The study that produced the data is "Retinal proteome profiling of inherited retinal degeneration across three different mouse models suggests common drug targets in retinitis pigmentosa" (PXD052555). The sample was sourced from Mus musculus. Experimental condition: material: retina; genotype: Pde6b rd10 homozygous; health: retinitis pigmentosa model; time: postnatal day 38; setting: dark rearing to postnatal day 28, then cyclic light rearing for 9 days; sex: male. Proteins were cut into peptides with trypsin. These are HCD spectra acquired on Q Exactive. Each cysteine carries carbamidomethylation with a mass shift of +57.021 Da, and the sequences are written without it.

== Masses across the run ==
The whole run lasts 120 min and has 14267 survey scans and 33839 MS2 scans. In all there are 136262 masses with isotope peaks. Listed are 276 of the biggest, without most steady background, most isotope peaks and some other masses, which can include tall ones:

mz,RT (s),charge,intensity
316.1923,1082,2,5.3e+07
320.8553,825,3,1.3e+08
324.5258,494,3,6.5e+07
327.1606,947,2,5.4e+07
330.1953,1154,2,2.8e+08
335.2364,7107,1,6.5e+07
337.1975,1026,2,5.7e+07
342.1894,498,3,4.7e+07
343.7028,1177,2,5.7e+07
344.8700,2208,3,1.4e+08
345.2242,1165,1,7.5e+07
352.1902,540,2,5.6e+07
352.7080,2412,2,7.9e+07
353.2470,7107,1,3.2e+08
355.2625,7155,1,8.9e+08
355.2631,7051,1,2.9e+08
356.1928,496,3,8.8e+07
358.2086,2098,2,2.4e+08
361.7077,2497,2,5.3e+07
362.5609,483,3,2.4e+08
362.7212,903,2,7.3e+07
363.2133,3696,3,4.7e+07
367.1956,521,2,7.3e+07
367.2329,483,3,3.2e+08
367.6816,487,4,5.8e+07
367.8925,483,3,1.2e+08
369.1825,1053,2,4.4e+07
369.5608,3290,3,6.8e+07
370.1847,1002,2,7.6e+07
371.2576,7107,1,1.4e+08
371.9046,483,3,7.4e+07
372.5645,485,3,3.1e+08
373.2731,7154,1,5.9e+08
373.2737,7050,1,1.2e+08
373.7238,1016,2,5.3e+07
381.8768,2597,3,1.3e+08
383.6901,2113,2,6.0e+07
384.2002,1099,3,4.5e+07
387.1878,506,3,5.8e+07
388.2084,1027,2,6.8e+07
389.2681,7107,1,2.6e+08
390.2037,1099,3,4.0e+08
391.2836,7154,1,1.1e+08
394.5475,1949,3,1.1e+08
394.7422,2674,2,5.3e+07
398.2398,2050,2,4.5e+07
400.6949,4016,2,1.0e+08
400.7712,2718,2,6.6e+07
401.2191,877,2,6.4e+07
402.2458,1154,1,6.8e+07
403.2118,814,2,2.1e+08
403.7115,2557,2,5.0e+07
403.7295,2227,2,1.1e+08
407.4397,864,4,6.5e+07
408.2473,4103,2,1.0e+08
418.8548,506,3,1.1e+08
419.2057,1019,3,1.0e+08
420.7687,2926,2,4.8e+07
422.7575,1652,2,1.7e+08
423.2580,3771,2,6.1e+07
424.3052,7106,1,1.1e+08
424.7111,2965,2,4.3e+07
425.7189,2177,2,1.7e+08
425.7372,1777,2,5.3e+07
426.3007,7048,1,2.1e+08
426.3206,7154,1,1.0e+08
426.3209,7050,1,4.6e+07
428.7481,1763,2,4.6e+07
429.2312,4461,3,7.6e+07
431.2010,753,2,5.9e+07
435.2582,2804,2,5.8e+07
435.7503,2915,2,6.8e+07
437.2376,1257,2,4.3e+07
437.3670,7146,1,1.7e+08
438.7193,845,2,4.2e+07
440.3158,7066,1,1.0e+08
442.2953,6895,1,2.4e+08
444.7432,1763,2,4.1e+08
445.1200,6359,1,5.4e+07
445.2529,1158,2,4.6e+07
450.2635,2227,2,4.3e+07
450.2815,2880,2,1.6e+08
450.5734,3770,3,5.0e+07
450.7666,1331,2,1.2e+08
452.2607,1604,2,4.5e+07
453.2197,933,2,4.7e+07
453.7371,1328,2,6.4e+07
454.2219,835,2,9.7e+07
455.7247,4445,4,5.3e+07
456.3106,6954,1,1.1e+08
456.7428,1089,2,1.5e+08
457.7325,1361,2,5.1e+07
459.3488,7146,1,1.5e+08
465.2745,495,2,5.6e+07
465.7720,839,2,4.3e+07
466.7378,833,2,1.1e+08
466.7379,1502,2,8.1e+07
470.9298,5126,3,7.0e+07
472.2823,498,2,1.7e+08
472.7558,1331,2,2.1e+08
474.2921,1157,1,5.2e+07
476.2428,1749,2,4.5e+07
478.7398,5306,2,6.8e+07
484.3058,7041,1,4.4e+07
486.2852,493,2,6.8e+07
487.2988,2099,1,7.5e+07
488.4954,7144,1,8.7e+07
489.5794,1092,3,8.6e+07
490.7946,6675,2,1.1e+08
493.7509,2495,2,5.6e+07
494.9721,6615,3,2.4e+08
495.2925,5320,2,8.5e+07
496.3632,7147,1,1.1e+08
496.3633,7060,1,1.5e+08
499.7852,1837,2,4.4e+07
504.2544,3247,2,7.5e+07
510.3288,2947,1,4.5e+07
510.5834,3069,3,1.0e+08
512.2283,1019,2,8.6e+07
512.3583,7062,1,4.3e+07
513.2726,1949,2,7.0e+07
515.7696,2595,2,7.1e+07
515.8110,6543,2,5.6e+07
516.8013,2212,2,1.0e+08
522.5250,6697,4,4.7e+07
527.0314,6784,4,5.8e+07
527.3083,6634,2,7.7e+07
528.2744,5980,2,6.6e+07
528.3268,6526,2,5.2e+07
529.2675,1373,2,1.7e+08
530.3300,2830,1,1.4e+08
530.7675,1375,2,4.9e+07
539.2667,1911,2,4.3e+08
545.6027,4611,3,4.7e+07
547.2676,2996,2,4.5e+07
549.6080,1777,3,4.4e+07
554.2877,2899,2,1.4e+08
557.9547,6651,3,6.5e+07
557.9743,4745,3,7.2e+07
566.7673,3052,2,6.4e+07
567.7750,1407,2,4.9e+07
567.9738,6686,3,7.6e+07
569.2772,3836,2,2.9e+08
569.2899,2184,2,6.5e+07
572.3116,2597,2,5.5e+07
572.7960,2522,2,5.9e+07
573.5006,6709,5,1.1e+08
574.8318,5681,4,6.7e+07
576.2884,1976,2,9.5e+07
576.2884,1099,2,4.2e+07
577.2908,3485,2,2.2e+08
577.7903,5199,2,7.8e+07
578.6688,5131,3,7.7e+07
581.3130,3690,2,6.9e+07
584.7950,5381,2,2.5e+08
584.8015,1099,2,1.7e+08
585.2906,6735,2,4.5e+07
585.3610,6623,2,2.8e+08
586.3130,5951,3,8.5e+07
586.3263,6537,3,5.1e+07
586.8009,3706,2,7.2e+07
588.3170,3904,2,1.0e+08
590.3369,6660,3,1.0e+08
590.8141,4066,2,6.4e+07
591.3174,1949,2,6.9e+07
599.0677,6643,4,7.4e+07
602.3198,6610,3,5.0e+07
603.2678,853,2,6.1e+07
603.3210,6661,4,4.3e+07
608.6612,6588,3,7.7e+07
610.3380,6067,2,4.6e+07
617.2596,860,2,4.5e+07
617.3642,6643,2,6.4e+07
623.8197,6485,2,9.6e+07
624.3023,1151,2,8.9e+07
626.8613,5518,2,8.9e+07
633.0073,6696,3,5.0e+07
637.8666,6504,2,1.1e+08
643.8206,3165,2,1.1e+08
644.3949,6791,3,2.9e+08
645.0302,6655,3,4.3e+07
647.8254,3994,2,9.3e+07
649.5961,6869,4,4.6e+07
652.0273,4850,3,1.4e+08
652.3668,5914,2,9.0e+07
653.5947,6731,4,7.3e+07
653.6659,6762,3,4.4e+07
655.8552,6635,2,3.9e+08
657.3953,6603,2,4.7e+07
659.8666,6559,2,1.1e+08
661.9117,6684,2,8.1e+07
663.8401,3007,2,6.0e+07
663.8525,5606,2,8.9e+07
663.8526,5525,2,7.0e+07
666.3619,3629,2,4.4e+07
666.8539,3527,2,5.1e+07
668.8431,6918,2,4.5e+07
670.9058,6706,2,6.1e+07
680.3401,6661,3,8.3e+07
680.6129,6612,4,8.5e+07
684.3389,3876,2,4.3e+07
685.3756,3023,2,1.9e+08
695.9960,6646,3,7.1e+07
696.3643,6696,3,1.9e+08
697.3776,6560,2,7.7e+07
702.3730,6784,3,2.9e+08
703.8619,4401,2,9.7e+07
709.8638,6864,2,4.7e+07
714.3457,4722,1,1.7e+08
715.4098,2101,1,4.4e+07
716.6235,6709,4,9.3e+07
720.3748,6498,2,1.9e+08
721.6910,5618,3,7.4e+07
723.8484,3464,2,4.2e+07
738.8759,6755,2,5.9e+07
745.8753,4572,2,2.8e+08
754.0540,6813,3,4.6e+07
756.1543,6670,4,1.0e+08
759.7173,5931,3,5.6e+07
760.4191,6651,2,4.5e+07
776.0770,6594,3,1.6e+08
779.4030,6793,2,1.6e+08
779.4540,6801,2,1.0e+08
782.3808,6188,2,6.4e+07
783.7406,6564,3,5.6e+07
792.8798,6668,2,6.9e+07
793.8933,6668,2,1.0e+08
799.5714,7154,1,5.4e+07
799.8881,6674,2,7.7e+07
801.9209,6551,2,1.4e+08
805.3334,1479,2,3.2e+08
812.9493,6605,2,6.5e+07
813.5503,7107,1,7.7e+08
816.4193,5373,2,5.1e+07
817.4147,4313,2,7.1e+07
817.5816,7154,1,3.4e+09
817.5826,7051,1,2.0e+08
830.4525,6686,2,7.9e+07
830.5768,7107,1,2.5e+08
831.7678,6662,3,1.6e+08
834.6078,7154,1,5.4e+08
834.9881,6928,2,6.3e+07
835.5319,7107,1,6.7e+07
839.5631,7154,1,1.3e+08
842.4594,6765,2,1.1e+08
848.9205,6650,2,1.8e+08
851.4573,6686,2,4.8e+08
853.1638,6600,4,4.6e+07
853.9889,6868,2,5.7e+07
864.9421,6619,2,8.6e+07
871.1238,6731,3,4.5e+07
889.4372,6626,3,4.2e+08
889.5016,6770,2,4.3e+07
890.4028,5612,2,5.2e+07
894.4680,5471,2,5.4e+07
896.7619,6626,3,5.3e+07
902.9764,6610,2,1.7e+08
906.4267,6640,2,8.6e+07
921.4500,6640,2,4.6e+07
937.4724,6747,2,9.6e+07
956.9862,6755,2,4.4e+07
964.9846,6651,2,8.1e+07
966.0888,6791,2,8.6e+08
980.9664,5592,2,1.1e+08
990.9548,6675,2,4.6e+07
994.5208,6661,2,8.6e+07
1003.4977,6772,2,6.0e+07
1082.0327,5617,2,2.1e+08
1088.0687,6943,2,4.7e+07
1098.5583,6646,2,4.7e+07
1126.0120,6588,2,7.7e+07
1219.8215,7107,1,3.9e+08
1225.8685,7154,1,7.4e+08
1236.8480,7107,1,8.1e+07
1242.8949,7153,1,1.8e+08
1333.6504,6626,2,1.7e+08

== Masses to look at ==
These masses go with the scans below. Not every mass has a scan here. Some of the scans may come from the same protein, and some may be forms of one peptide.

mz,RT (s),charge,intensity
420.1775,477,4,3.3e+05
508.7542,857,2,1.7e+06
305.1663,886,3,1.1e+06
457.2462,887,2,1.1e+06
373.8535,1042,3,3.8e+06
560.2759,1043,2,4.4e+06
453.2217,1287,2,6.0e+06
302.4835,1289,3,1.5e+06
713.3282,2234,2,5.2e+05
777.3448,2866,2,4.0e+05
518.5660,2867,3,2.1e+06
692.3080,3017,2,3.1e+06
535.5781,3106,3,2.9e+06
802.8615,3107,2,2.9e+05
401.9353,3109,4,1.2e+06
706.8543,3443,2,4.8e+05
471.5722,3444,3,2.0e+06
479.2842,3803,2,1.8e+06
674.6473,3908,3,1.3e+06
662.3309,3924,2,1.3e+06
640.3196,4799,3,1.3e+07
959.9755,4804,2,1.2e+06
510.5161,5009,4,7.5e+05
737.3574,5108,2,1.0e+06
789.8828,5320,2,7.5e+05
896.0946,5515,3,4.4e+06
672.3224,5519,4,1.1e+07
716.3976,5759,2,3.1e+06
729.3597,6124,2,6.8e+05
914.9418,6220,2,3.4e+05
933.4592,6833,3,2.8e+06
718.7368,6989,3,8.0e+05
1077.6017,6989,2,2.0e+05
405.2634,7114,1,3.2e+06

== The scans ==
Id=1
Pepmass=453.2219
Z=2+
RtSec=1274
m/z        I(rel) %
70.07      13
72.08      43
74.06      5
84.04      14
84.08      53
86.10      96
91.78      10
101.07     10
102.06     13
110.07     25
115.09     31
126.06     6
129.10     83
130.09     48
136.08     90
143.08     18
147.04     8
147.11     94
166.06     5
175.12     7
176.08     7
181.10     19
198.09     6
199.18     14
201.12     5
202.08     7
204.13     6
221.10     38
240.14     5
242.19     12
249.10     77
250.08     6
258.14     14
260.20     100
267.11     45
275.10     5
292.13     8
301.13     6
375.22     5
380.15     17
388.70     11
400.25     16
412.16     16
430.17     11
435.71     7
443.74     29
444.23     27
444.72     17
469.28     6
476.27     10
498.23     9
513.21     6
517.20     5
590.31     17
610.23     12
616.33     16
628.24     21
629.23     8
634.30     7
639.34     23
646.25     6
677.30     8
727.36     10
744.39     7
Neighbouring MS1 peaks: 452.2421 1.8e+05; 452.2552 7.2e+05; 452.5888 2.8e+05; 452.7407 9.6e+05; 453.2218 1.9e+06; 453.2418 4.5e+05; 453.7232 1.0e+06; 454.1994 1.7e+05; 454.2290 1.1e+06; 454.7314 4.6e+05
Fragment annotation: 74.06 is immonium T | 84.04 is immonium E-18 | 84.08 is immonium K-17 | 86.10 is immonium L/I | 102.06 is a1 | 110.07 is immonium H | 129.10 is y1-18 | 130.09 is y1-17 | 136.08 is immonium Y | 147.11 is y1 | 242.19 is y2-18 | 249.10 is b2-18 | 260.20 is y2 | 267.11 is b2 | 301.13 is internal HY | 375.22 is y3 | 380.15 is internal YTD | 388.70 is y6^2 | 412.16 is b3-18 | 430.17 is b3 | 476.27 is y4 | 517.20 is internal HYTD | 628.24 is b5-18 | 639.34 is y5 | 646.25 is b5
Sequences that fit:
1. EHYTDLK, 99%
Protein: Nucleoside diphosphate kinase A (Nme1, P15532)

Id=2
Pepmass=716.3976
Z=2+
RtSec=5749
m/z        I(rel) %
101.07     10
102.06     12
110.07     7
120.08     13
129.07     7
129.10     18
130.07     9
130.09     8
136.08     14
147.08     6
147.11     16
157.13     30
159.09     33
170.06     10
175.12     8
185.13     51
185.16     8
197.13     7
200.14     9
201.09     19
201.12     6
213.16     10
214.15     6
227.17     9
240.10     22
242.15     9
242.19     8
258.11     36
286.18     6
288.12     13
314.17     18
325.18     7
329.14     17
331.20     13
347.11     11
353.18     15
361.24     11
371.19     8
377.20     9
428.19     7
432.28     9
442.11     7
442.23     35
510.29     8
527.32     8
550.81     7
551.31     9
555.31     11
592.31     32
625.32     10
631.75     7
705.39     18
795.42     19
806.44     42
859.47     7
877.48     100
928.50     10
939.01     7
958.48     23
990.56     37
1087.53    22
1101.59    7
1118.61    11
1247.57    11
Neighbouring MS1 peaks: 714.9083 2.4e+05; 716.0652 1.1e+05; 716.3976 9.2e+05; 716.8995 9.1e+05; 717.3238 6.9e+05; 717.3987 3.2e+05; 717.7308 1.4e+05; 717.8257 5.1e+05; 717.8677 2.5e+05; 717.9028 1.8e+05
Fragment annotation: 101.07 is immonium Q | 102.06 is immonium E | 129.10 is y1-18 | 130.09 is y1-17 | 147.11 is y1 | 157.13 is a2 | 185.13 is b2 | 201.09 is internal AE | 214.15 is internal QI-28 | 240.10 is internal EQ-18 | 242.15 is internal QI | 242.19 is y2-18 | 258.11 is internal EQ | 286.18 is a3 | 314.17 is b3 | 329.14 is internal AEQ | 353.18 is internal EQI-18 | 361.24 is y3 | 371.19 is internal EQI | 432.28 is y4 | 442.23 is b4 | 527.32 is a5 | 550.81 is y10-18^2 | 551.31 is y10-18^2 iso1 | 555.31 is b5 | 592.31 is y5 | 705.39 is y6 | 806.44 is y7 | 859.47 is y8-18 | 877.48 is y8 | 990.56 is y9 | 1101.59 is y10-17 | 1118.61 is y10
Sequences that fit:
1. LAEQIATLCATLK, 99%
Protein: Syntaxin-binding protein 1 (Stxbp1, O08599)
Another precursor seems to contribute: WCEYGLTFTEK [z=2] - 347.11 is b2 | 377.20 is y3 | 625.32 is y5 | 795.42 is y7 | 958.48 is y8 | 1087.53 is y9

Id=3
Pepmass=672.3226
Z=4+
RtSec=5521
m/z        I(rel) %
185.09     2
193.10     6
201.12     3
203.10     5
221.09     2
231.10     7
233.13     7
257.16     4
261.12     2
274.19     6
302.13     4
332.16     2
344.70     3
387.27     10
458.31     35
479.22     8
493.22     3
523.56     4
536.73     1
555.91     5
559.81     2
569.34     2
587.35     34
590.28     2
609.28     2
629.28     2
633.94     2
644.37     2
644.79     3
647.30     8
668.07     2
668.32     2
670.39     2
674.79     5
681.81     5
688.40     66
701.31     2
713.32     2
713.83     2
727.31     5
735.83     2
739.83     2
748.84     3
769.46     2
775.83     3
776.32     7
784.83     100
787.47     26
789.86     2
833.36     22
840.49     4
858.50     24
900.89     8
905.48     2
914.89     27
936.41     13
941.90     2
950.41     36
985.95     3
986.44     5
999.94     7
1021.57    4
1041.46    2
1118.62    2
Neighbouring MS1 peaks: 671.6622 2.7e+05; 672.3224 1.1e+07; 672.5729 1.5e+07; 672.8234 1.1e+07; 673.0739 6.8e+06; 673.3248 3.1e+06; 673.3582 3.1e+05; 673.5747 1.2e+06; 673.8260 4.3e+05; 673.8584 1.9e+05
Fragment annotation: 185.09 is internal PS | 193.10 is a2 | 201.12 is internal VT | 203.10 is internal TE-28 | 221.09 is b2 | 231.10 is internal TE | 233.13 is internal PY-28 | 257.16 is y2-17 | 261.12 is internal PY | 274.19 is y2 | 302.13 is internal TEA | 332.16 is internal PYA | 344.70 is y6^2 | 387.27 is y3 | 458.31 is y4 | 523.56 is b13^3 | 555.91 is b14^3 | 559.81 is y10^2 | 569.34 is y5-18 | 587.35 is y5 | 590.28 is b10^2 | 633.94 is b16^3 | 647.30 is b11^2 | 668.07 is precursor-17^4 | 668.32 is precursor-17^4 iso1 | 670.39 is y6-18 | 688.40 is y6 | 727.31 is b12^2 | 769.46 is y7-18 | 775.83 is b13-18^2 | 776.32 is b13-17^2 | 784.83 is b13^2 | 787.47 is y7 | 833.36 is b14^2 | 840.49 is y8-18 | 858.50 is y8 | 914.89 is b15^2 | 950.41 is b16^2 | 999.94 is b17^2 | 1021.57 is y9 | 1041.46 is b18-18^2 | 1118.62 is y10
Sequences that fit:
1. GYFEDRRPSANCDPYAVTEAIVR, 99%
Protein: Glutamine synthetase (Glul, P15105)

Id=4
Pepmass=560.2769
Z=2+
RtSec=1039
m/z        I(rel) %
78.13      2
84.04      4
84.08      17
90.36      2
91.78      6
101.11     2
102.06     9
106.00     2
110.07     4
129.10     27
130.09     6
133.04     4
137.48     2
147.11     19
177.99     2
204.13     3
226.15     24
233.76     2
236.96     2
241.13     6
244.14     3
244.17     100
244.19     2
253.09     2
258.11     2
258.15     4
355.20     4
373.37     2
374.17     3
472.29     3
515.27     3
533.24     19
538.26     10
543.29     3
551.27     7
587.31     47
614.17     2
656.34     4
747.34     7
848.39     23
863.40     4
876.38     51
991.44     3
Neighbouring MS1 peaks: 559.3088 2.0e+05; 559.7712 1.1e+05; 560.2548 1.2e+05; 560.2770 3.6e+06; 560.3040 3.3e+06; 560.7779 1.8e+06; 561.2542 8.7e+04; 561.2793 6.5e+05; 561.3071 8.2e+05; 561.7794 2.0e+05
Fragment annotation: 84.04 is immonium E-18 | 84.08 is immonium K-17 | 101.11 is immonium K | 102.06 is immonium E | 129.10 is y1-18 | 130.09 is y1-17 | 133.04 is immonium C(cam) | 147.11 is y1 | 226.15 is y2-18 | 241.13 is b2-17 | 244.17 is y2 | 258.15 is b2 | 355.20 is y3-18 | 374.17 is b6^2 | 472.29 is b4 | 533.24 is y4 | 551.27 is precursor-18^2 | 587.31 is b5 | 747.34 is b6 | 848.39 is a7 | 876.38 is b7
Sequences that fit:
1. TRTLDCEPK, 99%
Protein: Glutamine synthetase (Glul, P15105)

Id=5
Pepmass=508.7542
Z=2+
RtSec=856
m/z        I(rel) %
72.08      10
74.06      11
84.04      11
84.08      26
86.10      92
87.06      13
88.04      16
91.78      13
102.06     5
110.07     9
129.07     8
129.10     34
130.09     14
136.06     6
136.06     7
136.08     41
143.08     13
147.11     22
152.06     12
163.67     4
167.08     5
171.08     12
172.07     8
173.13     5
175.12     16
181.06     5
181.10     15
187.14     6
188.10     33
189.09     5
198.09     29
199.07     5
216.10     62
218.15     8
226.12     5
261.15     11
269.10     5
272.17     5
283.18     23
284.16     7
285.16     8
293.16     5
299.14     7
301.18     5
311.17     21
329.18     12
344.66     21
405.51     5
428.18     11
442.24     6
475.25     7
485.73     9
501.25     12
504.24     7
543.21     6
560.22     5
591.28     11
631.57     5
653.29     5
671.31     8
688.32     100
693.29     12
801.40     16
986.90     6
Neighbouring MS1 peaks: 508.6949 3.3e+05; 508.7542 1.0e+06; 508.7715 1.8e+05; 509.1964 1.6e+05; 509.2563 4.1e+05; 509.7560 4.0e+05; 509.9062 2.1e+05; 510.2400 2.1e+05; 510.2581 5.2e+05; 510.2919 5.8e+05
Fragment annotation: 74.06 is immonium T | 84.04 is immonium E-18 | 84.08 is immonium K-17 | 86.10 is immonium L/I | 87.06 is a1 | 102.06 is immonium E | 129.10 is y1-18 | 130.09 is y1-17 | 147.11 is y1 | 188.10 is a2 | 198.09 is b2-18 | 199.07 is b2-17 | 216.10 is b2 | 261.15 is y2 | 299.14 is internal PSN | 301.18 is a3 | 311.17 is b3-18 | 329.18 is b3 | 344.66 is y6^2 | 428.18 is internal PSNE | 504.24 is y4 | 591.28 is y5 | 671.31 is y6-17 | 688.32 is y6 | 801.40 is y7
Sequences that fit:
1. NTLPSNENK, 99%
Protein: Thymosin beta 15b like (Tmsb15l, Q8C0W0)

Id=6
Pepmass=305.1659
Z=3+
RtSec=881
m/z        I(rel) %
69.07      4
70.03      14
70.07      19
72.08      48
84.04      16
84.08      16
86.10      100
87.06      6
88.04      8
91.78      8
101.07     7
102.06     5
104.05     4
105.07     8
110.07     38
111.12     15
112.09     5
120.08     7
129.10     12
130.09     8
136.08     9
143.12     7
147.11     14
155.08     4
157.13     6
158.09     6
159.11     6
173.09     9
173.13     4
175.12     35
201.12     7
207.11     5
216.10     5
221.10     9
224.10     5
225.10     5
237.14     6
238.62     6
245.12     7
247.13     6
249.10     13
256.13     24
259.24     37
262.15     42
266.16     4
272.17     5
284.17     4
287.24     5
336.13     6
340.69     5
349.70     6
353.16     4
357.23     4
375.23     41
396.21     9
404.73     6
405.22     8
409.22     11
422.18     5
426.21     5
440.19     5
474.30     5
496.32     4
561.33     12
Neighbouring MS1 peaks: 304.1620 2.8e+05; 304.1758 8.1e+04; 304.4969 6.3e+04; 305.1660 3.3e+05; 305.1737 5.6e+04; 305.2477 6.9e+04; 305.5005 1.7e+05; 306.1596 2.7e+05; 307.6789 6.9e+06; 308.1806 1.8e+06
Fragment annotation: 72.08 is immonium V | 84.04 is immonium Q-17 | 86.10 is immonium L/I | 101.07 is immonium Q | 110.07 is immonium H | 112.09 is immonium R-17 | 158.09 is y1-17 | 173.13 is internal LS-28 | 175.12 is y1 | 201.12 is internal LS | 216.10 is b2 | 225.10 is internal HS | 245.12 is y2-17 | 262.15 is y2 | 336.13 is b3-17 | 340.69 is y6-18^2 | 349.70 is y6^2 | 353.16 is b3 | 357.23 is y3-18 | 375.23 is y3 | 404.73 is y7-18^2 | 405.22 is y7-17^2 | 422.18 is b4-18 | 440.19 is b4 | 474.30 is y4 | 561.33 is y5
Sequences that fit:
1. SQHSVLSR, 99%
Protein: Syntaxin-3 (Stx3, Q64704)

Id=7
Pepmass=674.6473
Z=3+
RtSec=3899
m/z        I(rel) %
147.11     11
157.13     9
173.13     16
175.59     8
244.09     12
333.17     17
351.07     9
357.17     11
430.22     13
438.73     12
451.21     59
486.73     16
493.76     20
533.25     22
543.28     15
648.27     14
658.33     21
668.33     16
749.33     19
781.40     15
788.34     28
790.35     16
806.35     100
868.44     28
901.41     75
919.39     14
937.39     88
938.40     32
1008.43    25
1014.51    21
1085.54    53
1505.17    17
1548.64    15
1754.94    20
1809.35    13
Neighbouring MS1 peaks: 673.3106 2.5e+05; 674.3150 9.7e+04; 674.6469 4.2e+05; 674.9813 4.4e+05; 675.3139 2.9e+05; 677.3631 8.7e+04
Fragment annotation: 147.11 is y1 | 244.09 is internal QD | 333.17 is y3 | 430.22 is b3 | 451.21 is b7^2 | 533.25 is y5 | 543.28 is b9^2 | 648.27 is y6 | 658.33 is b5 | 749.33 is y7 | 788.34 is y8-18 | 806.35 is y8 | 901.41 is b7 | 919.39 is y9-18 | 937.39 is y9 | 938.40 is b17^2 | 1008.43 is y10 | 1014.51 is b8 | 1085.54 is b9
Sequences that fit:
1. LCRVEQDLAMGTDAEGEK, 99%
Protein: Syntaxin-binding protein 1 (Stxbp1, O08599)

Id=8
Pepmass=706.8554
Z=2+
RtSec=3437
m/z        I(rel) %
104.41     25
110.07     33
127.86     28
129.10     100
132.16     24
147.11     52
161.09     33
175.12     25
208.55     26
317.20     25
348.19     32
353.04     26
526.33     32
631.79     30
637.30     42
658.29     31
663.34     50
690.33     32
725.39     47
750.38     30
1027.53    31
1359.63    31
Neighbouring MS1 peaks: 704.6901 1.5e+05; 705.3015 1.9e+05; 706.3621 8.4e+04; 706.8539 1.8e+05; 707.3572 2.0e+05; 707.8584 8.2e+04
Fragment annotation: 110.07 is immonium H | 129.10 is y1-18 | 147.11 is y1 | 348.19 is y3 | 637.30 is b6 | 663.34 is y6 | 750.38 is b7
Sequences that fit:
1. SPDSHLLSLDSNK, 90%
Protein: Interphotoreceptor matrix proteoglycan 1 (Impg1, Q8R1W8)

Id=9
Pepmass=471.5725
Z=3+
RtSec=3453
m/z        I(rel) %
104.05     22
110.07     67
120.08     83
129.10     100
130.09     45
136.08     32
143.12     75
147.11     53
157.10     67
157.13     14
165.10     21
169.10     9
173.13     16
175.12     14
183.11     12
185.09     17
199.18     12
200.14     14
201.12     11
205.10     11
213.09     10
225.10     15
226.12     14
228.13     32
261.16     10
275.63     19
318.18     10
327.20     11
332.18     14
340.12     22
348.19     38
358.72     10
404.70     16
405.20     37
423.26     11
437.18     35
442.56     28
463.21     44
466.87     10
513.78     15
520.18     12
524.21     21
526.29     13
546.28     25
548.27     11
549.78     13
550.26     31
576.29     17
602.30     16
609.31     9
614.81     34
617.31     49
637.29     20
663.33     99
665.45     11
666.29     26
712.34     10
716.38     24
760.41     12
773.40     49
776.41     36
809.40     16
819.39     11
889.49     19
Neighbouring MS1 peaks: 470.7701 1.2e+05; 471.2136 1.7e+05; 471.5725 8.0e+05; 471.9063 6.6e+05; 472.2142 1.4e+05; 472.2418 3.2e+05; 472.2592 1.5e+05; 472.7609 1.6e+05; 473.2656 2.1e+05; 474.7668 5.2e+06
Same neutral mass as scan 8, at another charge and at about the same time. Shared peaks include scan 8's b6, y1, y3 and y6.
Fragment annotation: 110.07 is immonium H | 129.10 is y1-18 | 130.09 is y1-17 | 147.11 is y1 | 157.10 is a2 | 185.09 is b2 | 261.16 is y2 | 340.12 is internal DSH | 348.19 is y3 | 437.18 is internal PDSH | 442.56 is y12^3 | 463.21 is y4 | 513.78 is y9^2 | 524.21 is b5 | 550.26 is internal PDSHL | 576.29 is y5 | 614.81 is y11^2 | 637.29 is b6 | 663.33 is y6 | 776.41 is y7 | 819.39 is b8-18 | 889.49 is y8
Sequences that fit:
1. SPDSHLLSLDSNK, 99%
Protein: Interphotoreceptor matrix proteoglycan 1 (Impg1, Q8R1W8)

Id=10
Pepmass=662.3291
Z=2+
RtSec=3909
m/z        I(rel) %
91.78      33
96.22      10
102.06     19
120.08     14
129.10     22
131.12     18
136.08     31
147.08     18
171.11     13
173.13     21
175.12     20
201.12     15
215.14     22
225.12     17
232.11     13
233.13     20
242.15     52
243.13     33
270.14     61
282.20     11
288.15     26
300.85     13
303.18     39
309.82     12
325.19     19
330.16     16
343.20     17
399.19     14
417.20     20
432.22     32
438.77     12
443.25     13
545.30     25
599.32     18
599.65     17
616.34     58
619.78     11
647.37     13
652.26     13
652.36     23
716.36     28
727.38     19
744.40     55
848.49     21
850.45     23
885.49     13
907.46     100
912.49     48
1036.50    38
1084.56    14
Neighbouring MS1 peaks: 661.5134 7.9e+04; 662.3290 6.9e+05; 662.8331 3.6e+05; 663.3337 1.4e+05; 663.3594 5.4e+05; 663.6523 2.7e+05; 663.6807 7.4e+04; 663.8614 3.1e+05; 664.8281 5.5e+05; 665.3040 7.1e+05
Fragment annotation: 102.06 is immonium E | 136.08 is immonium Y | 147.08 is a2 | 173.13 is internal SL-28 | 175.12 is y1 | 201.12 is internal SL | 215.14 is internal LE-28 | 225.12 is internal LE-18 | 243.13 is internal LE | 270.14 is b3-18 | 288.15 is b3 | 303.18 is y2 | 330.16 is internal SLE | 399.19 is b4-18 | 417.20 is b4 | 432.22 is y3 | 545.30 is y4 | 599.32 is y5-17 | 616.34 is y5 | 727.38 is y6-17 | 744.40 is y6 | 907.46 is y7 | 1036.50 is y8
Sequences that fit:
1. SSLEYQALEQR, 99%
Protein: Interphotoreceptor matrix proteoglycan 1 (Impg1, Q8R1W8)

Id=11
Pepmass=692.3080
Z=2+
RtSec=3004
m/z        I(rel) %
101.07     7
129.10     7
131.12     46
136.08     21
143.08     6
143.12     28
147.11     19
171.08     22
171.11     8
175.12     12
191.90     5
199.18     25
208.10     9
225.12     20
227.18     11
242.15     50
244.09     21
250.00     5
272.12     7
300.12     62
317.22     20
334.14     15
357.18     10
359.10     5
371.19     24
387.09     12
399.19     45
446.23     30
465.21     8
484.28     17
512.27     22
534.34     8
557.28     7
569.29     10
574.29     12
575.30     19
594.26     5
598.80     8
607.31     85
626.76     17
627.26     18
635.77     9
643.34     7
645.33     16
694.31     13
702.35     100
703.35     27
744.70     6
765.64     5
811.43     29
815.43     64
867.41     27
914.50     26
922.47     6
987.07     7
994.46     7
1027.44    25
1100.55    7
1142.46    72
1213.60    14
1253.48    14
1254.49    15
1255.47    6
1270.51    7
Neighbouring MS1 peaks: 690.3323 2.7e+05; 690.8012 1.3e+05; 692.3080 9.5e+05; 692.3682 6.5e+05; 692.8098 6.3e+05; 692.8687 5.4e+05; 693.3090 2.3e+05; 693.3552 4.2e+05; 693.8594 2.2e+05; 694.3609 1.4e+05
Fragment annotation: 101.07 is immonium Q | 129.10 is y1-18 | 136.08 is immonium Y | 147.11 is y1 | 225.12 is b2-17 | 242.15 is b2 | 317.22 is y3 | 357.18 is b3 | 575.30 is y5 | 626.76 is y10-18^2 | 627.26 is y10-18^2 iso1 | 635.77 is y10^2 | 867.41 is y7 | 1027.44 is y8 | 1142.46 is y9
Sequences that fit:
1. IQDCYEEEGLK, 99%
Protein: Secretoglobin family 2B member 2 (Scgb2b2, Q6UGQ3)

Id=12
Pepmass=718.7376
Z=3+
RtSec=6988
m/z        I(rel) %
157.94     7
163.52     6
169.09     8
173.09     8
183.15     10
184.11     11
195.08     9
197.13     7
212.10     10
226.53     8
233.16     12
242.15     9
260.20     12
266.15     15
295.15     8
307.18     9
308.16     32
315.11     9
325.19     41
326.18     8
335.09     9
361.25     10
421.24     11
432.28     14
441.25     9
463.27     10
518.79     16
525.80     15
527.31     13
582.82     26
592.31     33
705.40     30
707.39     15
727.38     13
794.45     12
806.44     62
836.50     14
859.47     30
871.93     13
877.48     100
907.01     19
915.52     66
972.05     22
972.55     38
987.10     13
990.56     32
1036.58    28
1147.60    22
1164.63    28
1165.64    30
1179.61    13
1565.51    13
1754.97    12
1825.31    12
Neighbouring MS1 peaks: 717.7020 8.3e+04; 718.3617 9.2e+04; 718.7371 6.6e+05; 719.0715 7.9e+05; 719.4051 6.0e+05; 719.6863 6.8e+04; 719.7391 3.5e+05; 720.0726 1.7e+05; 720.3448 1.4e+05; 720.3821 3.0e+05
Against scan 2, the neutral mass is about 722.41 Da heavier. Recurring here: scan 2's y3, y4, y5, y6, y7, y8 and y9. Moved by the same mass: that scan's b3 to 1036.58 (b9 here), b4 to 1164.63 (b10 here).
Fragment annotation: 173.09 is internal AT | 184.11 is a2 | 195.08 is b2-17 | 212.10 is b2 | 242.15 is internal QI | 260.20 is y2 | 307.18 is b3-18 | 308.16 is b3-17 | 325.19 is b3 | 361.25 is y3 | 421.24 is b4-17 | 432.28 is y4 | 518.79 is b9^2 | 582.82 is b10^2 | 592.31 is y5 | 705.40 is y6 | 707.39 is y13-18^2 | 794.45 is y14^2 | 806.44 is y7 | 836.50 is b7 | 859.47 is y8-18 | 877.48 is y8 | 907.01 is y16-17^2 | 915.52 is y16^2 | 972.05 is y17^2 | 972.55 is y9-18 | 990.56 is y9 | 1036.58 is b9 | 1147.60 is b10-17 | 1164.63 is b10
Sequences that fit:
1. NPILERLAEQIATLCATLK, 99%
Protein: Syntaxin-binding protein 1 (Stxbp1, O08599)

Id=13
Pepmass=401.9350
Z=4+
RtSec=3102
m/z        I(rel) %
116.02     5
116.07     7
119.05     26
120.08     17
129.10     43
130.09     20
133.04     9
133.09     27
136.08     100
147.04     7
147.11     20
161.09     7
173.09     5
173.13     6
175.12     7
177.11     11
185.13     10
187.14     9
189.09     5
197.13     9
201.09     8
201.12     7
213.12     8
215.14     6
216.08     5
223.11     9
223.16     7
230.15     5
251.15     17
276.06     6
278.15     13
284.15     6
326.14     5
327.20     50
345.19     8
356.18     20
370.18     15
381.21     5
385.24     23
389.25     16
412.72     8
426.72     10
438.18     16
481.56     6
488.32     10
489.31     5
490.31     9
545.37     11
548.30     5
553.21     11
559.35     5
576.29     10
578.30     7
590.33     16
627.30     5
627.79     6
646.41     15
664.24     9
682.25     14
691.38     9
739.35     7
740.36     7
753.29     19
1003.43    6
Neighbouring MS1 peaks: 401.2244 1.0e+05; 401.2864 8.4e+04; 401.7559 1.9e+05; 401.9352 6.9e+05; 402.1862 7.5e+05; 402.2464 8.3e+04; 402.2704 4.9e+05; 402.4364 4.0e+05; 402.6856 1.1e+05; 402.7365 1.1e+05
Fragment annotation: 129.10 is y1-18 | 130.09 is y1-17 | 133.04 is immonium C(cam) | 136.08 is immonium Y | 147.11 is y1 | 223.11 is a2 | 278.15 is y2 | 326.14 is internal STH | 370.18 is b6^2 | 426.72 is b7^2 | 438.18 is y3 | 553.21 is y4 | 627.30 is y10^2 | 664.24 is y5-18 | 682.25 is y5 | 739.35 is b6 | 753.29 is y6 | 1003.43 is y8
Sequences that fit:
1. YSTHLHLAEDCMK, 99%
Protein: Syntaxin-binding protein 1 (Stxbp1, O08599)

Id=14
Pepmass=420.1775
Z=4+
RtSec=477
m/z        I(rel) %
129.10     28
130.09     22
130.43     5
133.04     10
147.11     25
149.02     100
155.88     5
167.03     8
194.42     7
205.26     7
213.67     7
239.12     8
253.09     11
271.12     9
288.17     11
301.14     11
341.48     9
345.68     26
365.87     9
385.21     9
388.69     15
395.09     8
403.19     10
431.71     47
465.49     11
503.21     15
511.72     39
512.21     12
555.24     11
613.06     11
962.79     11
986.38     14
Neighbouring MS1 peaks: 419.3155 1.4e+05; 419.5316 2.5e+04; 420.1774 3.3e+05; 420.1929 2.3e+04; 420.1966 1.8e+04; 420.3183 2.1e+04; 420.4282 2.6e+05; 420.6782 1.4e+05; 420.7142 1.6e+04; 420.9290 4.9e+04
Fragment annotation: 129.10 is y1-18 | 130.09 is y1-17 | 133.04 is immonium C(cam) | 147.11 is y1 | 239.12 is internal TH | 253.09 is internal HD | 288.17 is y5^2 | 341.48 is y9^3 | 345.68 is y6^2 | 403.19 is y7^2 | 431.71 is y8^2 | 503.21 is y9-17^2 | 511.72 is y9^2 | 555.24 is y10^2
Sequences that fit:
1. ATHDGSSCGDDRNSAK, 90%
Protein: Lysosome-associated membrane glycoprotein 2 (Lamp2, P17047)

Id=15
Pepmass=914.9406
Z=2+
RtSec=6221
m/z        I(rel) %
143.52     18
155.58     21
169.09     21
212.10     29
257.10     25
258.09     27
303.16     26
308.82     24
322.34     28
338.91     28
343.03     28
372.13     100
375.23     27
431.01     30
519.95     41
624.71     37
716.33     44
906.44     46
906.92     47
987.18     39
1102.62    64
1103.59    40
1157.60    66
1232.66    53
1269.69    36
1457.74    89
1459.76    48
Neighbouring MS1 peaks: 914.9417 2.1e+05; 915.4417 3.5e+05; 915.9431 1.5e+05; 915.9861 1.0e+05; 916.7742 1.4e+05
Fragment annotation: 258.09 is b2 | 372.13 is b3 | 375.23 is y3 | 906.44 is precursor-17^2 | 1102.62 is y10 | 1457.74 is y13
Sequences that fit:
1. CPNPEEGESVLELSLR, 90%
Protein: Glucose 1,6-bisphosphate synthase (Pgm2l1, Q8CAA7)

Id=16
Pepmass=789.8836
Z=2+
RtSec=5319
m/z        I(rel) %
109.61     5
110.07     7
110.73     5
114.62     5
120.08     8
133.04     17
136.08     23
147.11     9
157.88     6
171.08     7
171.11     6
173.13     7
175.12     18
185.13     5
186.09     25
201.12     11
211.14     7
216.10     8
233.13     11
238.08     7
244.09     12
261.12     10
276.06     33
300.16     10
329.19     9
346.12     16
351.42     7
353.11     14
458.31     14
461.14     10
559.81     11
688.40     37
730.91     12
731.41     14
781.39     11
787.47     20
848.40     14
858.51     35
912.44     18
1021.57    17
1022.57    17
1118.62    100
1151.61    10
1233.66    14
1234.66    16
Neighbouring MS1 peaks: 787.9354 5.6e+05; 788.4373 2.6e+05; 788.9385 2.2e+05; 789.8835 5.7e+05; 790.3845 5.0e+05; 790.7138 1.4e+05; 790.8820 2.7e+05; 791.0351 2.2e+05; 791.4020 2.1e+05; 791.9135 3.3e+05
Against scan 3, the neutral mass is about 1107.51 Da lighter. The peaks in common include that scan's y4, y6, y7, y8, y9, y10 and y10^2.
Fragment annotation: 133.04 is immonium C(cam) | 136.08 is immonium Y | 171.11 is internal AV | 173.13 is internal VT-28 | 175.12 is y1 | 185.13 is internal AI | 186.09 is b2 | 201.12 is internal VT | 233.13 is internal PY-28 | 261.12 is internal PY | 276.06 is internal CD | 346.12 is b3 | 458.31 is y4 | 461.14 is b4 | 559.81 is y10^2 | 688.40 is y6 | 787.47 is y7 | 858.51 is y8 | 1021.57 is y9 | 1022.57 is y9 iso1 | 1118.62 is y10 | 1233.66 is y11 | 1234.66 is y11 iso1
Sequences that fit:
1. ANCDPYAVTEAIVR, 99%
Protein: Glutamine synthetase (Glul, P15105)

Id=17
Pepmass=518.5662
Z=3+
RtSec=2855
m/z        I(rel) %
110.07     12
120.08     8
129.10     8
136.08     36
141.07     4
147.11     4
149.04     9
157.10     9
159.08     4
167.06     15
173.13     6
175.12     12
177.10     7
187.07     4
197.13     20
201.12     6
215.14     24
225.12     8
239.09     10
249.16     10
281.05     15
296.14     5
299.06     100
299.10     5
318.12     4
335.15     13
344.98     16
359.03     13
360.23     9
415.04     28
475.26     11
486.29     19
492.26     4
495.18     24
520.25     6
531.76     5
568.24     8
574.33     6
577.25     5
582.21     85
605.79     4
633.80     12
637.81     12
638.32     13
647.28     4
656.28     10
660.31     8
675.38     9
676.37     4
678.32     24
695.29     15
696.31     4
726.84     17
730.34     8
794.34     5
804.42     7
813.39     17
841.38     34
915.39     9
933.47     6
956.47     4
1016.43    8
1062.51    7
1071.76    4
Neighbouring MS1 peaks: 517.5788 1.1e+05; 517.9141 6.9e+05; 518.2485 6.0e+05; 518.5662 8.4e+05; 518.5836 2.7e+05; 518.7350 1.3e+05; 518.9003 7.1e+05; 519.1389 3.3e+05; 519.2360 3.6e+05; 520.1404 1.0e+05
Fragment annotation: 110.07 is immonium H | 136.08 is immonium Y | 141.07 is internal SA-18 | 159.08 is internal SA | 173.13 is internal LS-28 | 175.12 is y1 | 201.12 is internal LS | 215.14 is a2 | 225.12 is b2-18 | 296.14 is internal SAH | 318.12 is y2-17 | 335.15 is y2 | 495.18 is y3 | 520.25 is b5-18 | 568.24 is y9-18^2 | 577.25 is y9^2 | 582.21 is y4 | 647.28 is y11-18^2 | 656.28 is y11^2 | 678.32 is b7-18 | 695.29 is y5 | 841.38 is b8-18 | 915.39 is y7 | 1016.43 is y8
Sequences that fit:
1. ELSAHTGYLSCCR, 99%
Protein: Guanine nucleotide-binding protein G(I)/G(S)/G(T) subunit beta-3 (Gnb3, Q61011)
Another precursor seems to contribute: VGEGFEEETVDGRK [z=3] - 147.11 is y1 | 157.10 is b2 | 360.23 is y3 | 475.26 is y4 | 574.33 is y5 | 675.38 is y6 | 804.42 is y7 | 933.47 is y8 | 1062.51 is y9

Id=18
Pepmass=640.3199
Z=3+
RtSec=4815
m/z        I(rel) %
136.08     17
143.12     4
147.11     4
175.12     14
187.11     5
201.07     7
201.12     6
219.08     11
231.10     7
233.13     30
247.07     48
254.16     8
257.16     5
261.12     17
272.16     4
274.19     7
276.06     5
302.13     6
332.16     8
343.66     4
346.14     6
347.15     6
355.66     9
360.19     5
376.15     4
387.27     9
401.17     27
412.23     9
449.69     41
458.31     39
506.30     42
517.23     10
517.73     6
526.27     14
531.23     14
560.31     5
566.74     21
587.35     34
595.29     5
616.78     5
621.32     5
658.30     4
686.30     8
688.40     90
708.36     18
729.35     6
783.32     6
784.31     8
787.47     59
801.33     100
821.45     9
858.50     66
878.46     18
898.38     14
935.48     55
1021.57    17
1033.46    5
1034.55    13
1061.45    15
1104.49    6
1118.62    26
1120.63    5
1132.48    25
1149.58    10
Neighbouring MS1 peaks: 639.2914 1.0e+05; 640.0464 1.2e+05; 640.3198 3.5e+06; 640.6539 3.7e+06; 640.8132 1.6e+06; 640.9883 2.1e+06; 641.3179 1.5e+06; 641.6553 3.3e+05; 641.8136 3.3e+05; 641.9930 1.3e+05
Compared with scan 16, the neutral mass is about 340.19 Da heavier. The peaks in common include that scan's y1, y4, y6, y7, y8, y9 and y10. Moved by the same mass: that scan's b2 to 526.27 (b5 here), b3 to 686.30 (b6 here), b4 to 801.33 (b7 here).
Fragment annotation: 136.08 is immonium Y | 175.12 is y1 | 201.12 is internal VT | 231.10 is internal TE | 233.13 is internal PY-28 | 254.16 is b2 | 257.16 is y2-17 | 261.12 is internal PY | 274.19 is y2 | 276.06 is internal CD | 302.13 is internal TEA | 332.16 is internal PYA | 343.66 is b6^2 | 376.15 is internal DPY | 387.27 is y3 | 401.17 is b7^2 | 412.23 is b4 | 449.69 is b8^2 | 458.31 is y4 | 526.27 is b5 | 531.23 is b9^2 | 566.74 is b10^2 | 587.35 is y5 | 658.30 is a6 | 686.30 is b6 | 688.40 is y6 | 783.32 is b7-18 | 787.47 is y7 | 801.33 is b7 | 858.50 is y8 | 898.38 is b8 | 1021.57 is y9 | 1033.46 is a9 | 1061.45 is b9 | 1104.49 is a10 | 1118.62 is y10 | 1132.48 is b10
Sequences that fit:
1. RPSANCDPYAVTEAIVR, 99%
Protein: Glutamine synthetase (Glul, P15105)

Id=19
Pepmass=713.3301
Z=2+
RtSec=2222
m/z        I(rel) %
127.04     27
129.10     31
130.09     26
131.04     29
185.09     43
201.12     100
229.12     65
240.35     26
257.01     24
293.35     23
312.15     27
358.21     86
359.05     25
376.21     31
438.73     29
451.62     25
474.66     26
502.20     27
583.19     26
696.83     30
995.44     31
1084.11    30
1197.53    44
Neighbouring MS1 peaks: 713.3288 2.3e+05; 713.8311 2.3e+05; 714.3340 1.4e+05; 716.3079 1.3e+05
Fragment annotation: 129.10 is y1-18 | 130.09 is y1-17 | 201.12 is a2 | 229.12 is b2 | 312.15 is b3-18 | 358.21 is y3 | 995.44 is y9 | 1197.53 is y11
Sequences that fit:
1. DITTGYDSSQPNK, 90%
Protein: Glucose 1,6-bisphosphate synthase (Pgm2l1, Q8CAA7)

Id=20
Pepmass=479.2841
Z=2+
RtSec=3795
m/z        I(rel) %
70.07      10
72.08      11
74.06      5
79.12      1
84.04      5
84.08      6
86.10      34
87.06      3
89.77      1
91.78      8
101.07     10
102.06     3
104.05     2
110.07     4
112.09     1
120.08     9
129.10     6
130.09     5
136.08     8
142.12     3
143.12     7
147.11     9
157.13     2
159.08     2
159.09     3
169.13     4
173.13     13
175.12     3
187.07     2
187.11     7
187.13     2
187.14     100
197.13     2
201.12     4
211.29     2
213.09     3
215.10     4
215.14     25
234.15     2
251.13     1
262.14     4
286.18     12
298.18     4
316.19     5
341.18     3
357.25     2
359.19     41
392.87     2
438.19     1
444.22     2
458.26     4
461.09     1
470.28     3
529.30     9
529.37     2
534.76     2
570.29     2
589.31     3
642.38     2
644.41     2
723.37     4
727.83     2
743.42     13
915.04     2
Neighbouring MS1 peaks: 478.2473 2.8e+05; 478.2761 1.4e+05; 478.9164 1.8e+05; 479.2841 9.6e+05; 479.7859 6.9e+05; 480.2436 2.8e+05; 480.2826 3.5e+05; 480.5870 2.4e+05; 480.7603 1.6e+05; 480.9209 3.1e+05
Fragment annotation: 70.07 is immonium P | 72.08 is immonium V | 74.06 is a1 | 84.08 is immonium K-17 | 86.10 is immonium L/I | 129.10 is y1-18 | 130.09 is y1-17 | 147.11 is y1 | 187.14 is a2 | 197.13 is b2-18 | 213.09 is internal PD | 215.14 is b2 | 262.14 is y2 | 286.18 is internal TIA | 298.18 is b3-18 | 316.19 is b3 | 341.18 is y3-18 | 359.19 is y3 | 458.26 is y4 | 470.28 is precursor-18^2 | 529.30 is y5 | 642.38 is y6 | 743.42 is y7
Sequences that fit:
1. TITIAVPDK, 99%
Protein: Lysosome-associated membrane glycoprotein 2 (Lamp2, P17047)

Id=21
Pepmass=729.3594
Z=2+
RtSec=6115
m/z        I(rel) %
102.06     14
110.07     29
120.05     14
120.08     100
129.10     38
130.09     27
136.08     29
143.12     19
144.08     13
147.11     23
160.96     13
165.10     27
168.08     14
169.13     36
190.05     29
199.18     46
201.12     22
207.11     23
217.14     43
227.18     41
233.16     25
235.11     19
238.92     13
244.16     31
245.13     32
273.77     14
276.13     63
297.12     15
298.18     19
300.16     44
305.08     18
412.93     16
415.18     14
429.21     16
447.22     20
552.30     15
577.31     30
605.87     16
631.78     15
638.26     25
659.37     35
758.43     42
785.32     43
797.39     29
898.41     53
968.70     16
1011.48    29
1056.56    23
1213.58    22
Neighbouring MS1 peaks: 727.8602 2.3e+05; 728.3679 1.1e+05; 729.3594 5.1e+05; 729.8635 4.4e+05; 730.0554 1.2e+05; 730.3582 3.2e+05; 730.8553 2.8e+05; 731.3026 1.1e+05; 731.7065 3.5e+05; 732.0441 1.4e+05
Fragment annotation: 120.08 is immonium F | 217.14 is a2 | 245.13 is b2 | 429.21 is b4-18 | 447.22 is b4 | 638.26 is y5 | 785.32 is y6 | 898.41 is y7 | 1011.48 is y8 | 1213.58 is y10
Sequences that fit:
1. LMTTILFSSECR, 90%
Protein: Secretoglobin family 2B member 2 (Scgb2b2, Q6UGQ3)

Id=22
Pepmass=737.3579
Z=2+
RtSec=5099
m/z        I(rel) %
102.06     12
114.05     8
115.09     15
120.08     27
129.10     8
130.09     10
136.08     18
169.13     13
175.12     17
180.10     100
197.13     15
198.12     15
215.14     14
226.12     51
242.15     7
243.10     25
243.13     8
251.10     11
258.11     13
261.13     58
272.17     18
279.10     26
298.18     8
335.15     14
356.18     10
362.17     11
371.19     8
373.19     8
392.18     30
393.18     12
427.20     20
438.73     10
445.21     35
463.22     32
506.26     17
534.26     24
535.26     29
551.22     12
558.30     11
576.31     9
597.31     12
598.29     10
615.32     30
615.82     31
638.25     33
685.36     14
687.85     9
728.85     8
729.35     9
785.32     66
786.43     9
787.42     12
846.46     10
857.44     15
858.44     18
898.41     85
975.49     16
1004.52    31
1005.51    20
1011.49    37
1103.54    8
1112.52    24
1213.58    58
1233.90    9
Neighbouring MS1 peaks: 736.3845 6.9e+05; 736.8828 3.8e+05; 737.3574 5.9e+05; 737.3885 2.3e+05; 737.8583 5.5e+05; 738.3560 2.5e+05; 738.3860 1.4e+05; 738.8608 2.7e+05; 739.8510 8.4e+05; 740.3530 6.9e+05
Relative to scan 21, this peptide measures about 16.00 Da heavier. Shared peaks include that scan's y5, y6, y7, y8 and y10. Moved by the same mass: scan 21's b2 to 261.13, b4 to 463.22.
Fragment annotation: 102.06 is immonium E | 120.08 is immonium F | 175.12 is y1 | 197.13 is b2-64 | 215.14 is internal TI | 261.13 is b2 | 298.18 is b3-64 | 335.15 is y2 | 362.17 is b3 | 445.21 is b4-18 | 463.22 is b4 | 551.22 is y4 | 558.30 is b5-18 | 576.31 is b5 | 598.29 is y10-18^2 | 638.25 is y5 | 728.85 is precursor-17^2 | 729.35 is precursor-17^2 iso1 | 785.32 is y6 | 898.41 is y7 | 1011.49 is y8 | 1112.52 is y9 | 1213.58 is y10
Sequences that fit:
1. LM(ox)TTILFSSECR, 99%
Protein: Secretoglobin family 2B member 2 (Scgb2b2, Q6UGQ3)

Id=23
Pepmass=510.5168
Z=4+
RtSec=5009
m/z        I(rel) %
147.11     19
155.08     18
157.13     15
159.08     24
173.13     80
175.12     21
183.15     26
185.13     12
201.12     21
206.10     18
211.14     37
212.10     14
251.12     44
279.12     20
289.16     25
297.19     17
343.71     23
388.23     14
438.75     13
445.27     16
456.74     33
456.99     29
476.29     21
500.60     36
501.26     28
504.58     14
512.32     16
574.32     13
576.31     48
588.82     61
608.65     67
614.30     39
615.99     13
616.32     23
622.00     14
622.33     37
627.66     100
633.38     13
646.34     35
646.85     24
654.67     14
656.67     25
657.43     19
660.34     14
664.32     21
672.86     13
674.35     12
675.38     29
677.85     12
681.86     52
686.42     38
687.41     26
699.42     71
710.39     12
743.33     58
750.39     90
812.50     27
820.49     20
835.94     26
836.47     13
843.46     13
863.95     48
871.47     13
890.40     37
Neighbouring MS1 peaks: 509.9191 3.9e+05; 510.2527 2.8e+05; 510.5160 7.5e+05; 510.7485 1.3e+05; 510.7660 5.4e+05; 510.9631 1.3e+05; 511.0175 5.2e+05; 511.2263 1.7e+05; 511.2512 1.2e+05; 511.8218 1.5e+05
Fragment annotation: 159.08 is b2 | 175.12 is y1 | 212.10 is internal GPG | 289.16 is y3 | 388.23 is y4 | 456.74 is y18^4 | 456.99 is y18^4 iso1 | 500.60 is y14^3 | 576.31 is y17^3 | 588.82 is y11^2 | 608.65 is y18^3 | 622.33 is y6 | 627.66 is y19^3 | 646.34 is y12^2 | 656.67 is y20^3 | 672.86 is y13-18^2 | 681.86 is y13^2 | 750.39 is y14^2 | 863.95 is y17^2
Sequences that fit:
1. ASGPGGLHADLLRGDSFVGGR, 99%
Protein: Succinate-semialdehyde dehydrogenase, mitochondrial (Aldh5a1, Q8BWF0)

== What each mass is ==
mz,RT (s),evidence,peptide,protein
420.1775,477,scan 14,ATHDGSSCGDDRNSAK,Lamp2
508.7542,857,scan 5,NTLPSNENK,Tmsb15l
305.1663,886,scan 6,SQHSVLSR,Stx3
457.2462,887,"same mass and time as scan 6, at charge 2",SQHSVLSR,Stx3
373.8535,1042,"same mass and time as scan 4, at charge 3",TRTLDCEPK,Glul
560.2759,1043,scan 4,TRTLDCEPK,Glul
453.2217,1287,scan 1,EHYTDLK,Nme1
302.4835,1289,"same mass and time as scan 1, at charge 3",EHYTDLK,Nme1
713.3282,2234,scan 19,DITTGYDSSQPNK,Pgm2l1
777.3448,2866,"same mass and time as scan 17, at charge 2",ELSAHTGYLSCCR,Gnb3
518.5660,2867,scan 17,ELSAHTGYLSCCR,Gnb3
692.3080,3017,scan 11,IQDCYEEEGLK,Scgb2b2
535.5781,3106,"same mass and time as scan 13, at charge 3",YSTHLHLAEDCMK,Stxbp1
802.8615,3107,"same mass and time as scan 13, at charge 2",YSTHLHLAEDCMK,Stxbp1
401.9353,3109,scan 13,YSTHLHLAEDCMK,Stxbp1
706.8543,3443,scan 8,SPDSHLLSLDSNK,Impg1
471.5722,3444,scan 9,SPDSHLLSLDSNK,Impg1
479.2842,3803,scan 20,TITIAVPDK,Lamp2
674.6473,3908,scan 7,LCRVEQDLAMGTDAEGEK,Stxbp1
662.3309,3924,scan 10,SSLEYQALEQR,Impg1
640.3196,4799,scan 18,RPSANCDPYAVTEAIVR,Glul
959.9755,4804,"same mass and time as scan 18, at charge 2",RPSANCDPYAVTEAIVR,Glul
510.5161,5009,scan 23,ASGPGGLHADLLRGDSFVGGR,Aldh5a1
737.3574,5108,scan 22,LM(ox)TTILFSSECR,Scgb2b2
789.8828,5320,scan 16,ANCDPYAVTEAIVR,Glul
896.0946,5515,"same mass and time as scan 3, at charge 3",GYFEDRRPSANCDPYAVTEAIVR,Glul
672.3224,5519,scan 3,GYFEDRRPSANCDPYAVTEAIVR,Glul
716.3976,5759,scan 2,LAEQIATLCATLK,Stxbp1
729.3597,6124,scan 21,LMTTILFSSECR,Scgb2b2
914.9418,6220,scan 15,CPNPEEGESVLELSLR,Pgm2l1
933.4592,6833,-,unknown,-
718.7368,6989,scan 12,NPILERLAEQIATLCATLK,Stxbp1
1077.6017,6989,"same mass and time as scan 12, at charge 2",NPILERLAEQIATLCATLK,Stxbp1
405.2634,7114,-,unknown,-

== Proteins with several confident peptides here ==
- Scans 2, 7, 12 and 13: 4 peptides of Syntaxin-binding protein 1 (Stxbp1, O08599). These scans cover residues 166-184, 344-356 and 365-382 of its 594 residues.
- Scans 3, 4, 16 and 18: 4 peptides of Glutamine synthetase (Glul, P15105). These scans cover residues 44-52 and 335-357 of its 373 residues.
- Scans 8, 9 and 10: 2 peptides of Interphotoreceptor matrix proteoglycan 1 (Impg1, Q8R1W8). These scans cover residues 320-332 and 598-608 of its 798 residues.
- Scans 11, 21 and 22: 2 peptides of Secretoglobin family 2B member 2 (Scgb2b2, Q6UGQ3). These scans cover residues 62-72 and 80-91 of its 114 residues.
- Scans 14 and 20: 2 peptides of Lysosome-associated membrane glycoprotein 2 (Lamp2, P17047). These scans cover residues 59-83 of its 415 residues.
- Scans 15 and 19: 2 peptides of Glucose 1,6-bisphosphate synthase (Pgm2l1, Q8CAA7). These scans cover residues 303-318 and 529-541 of its 621 residues.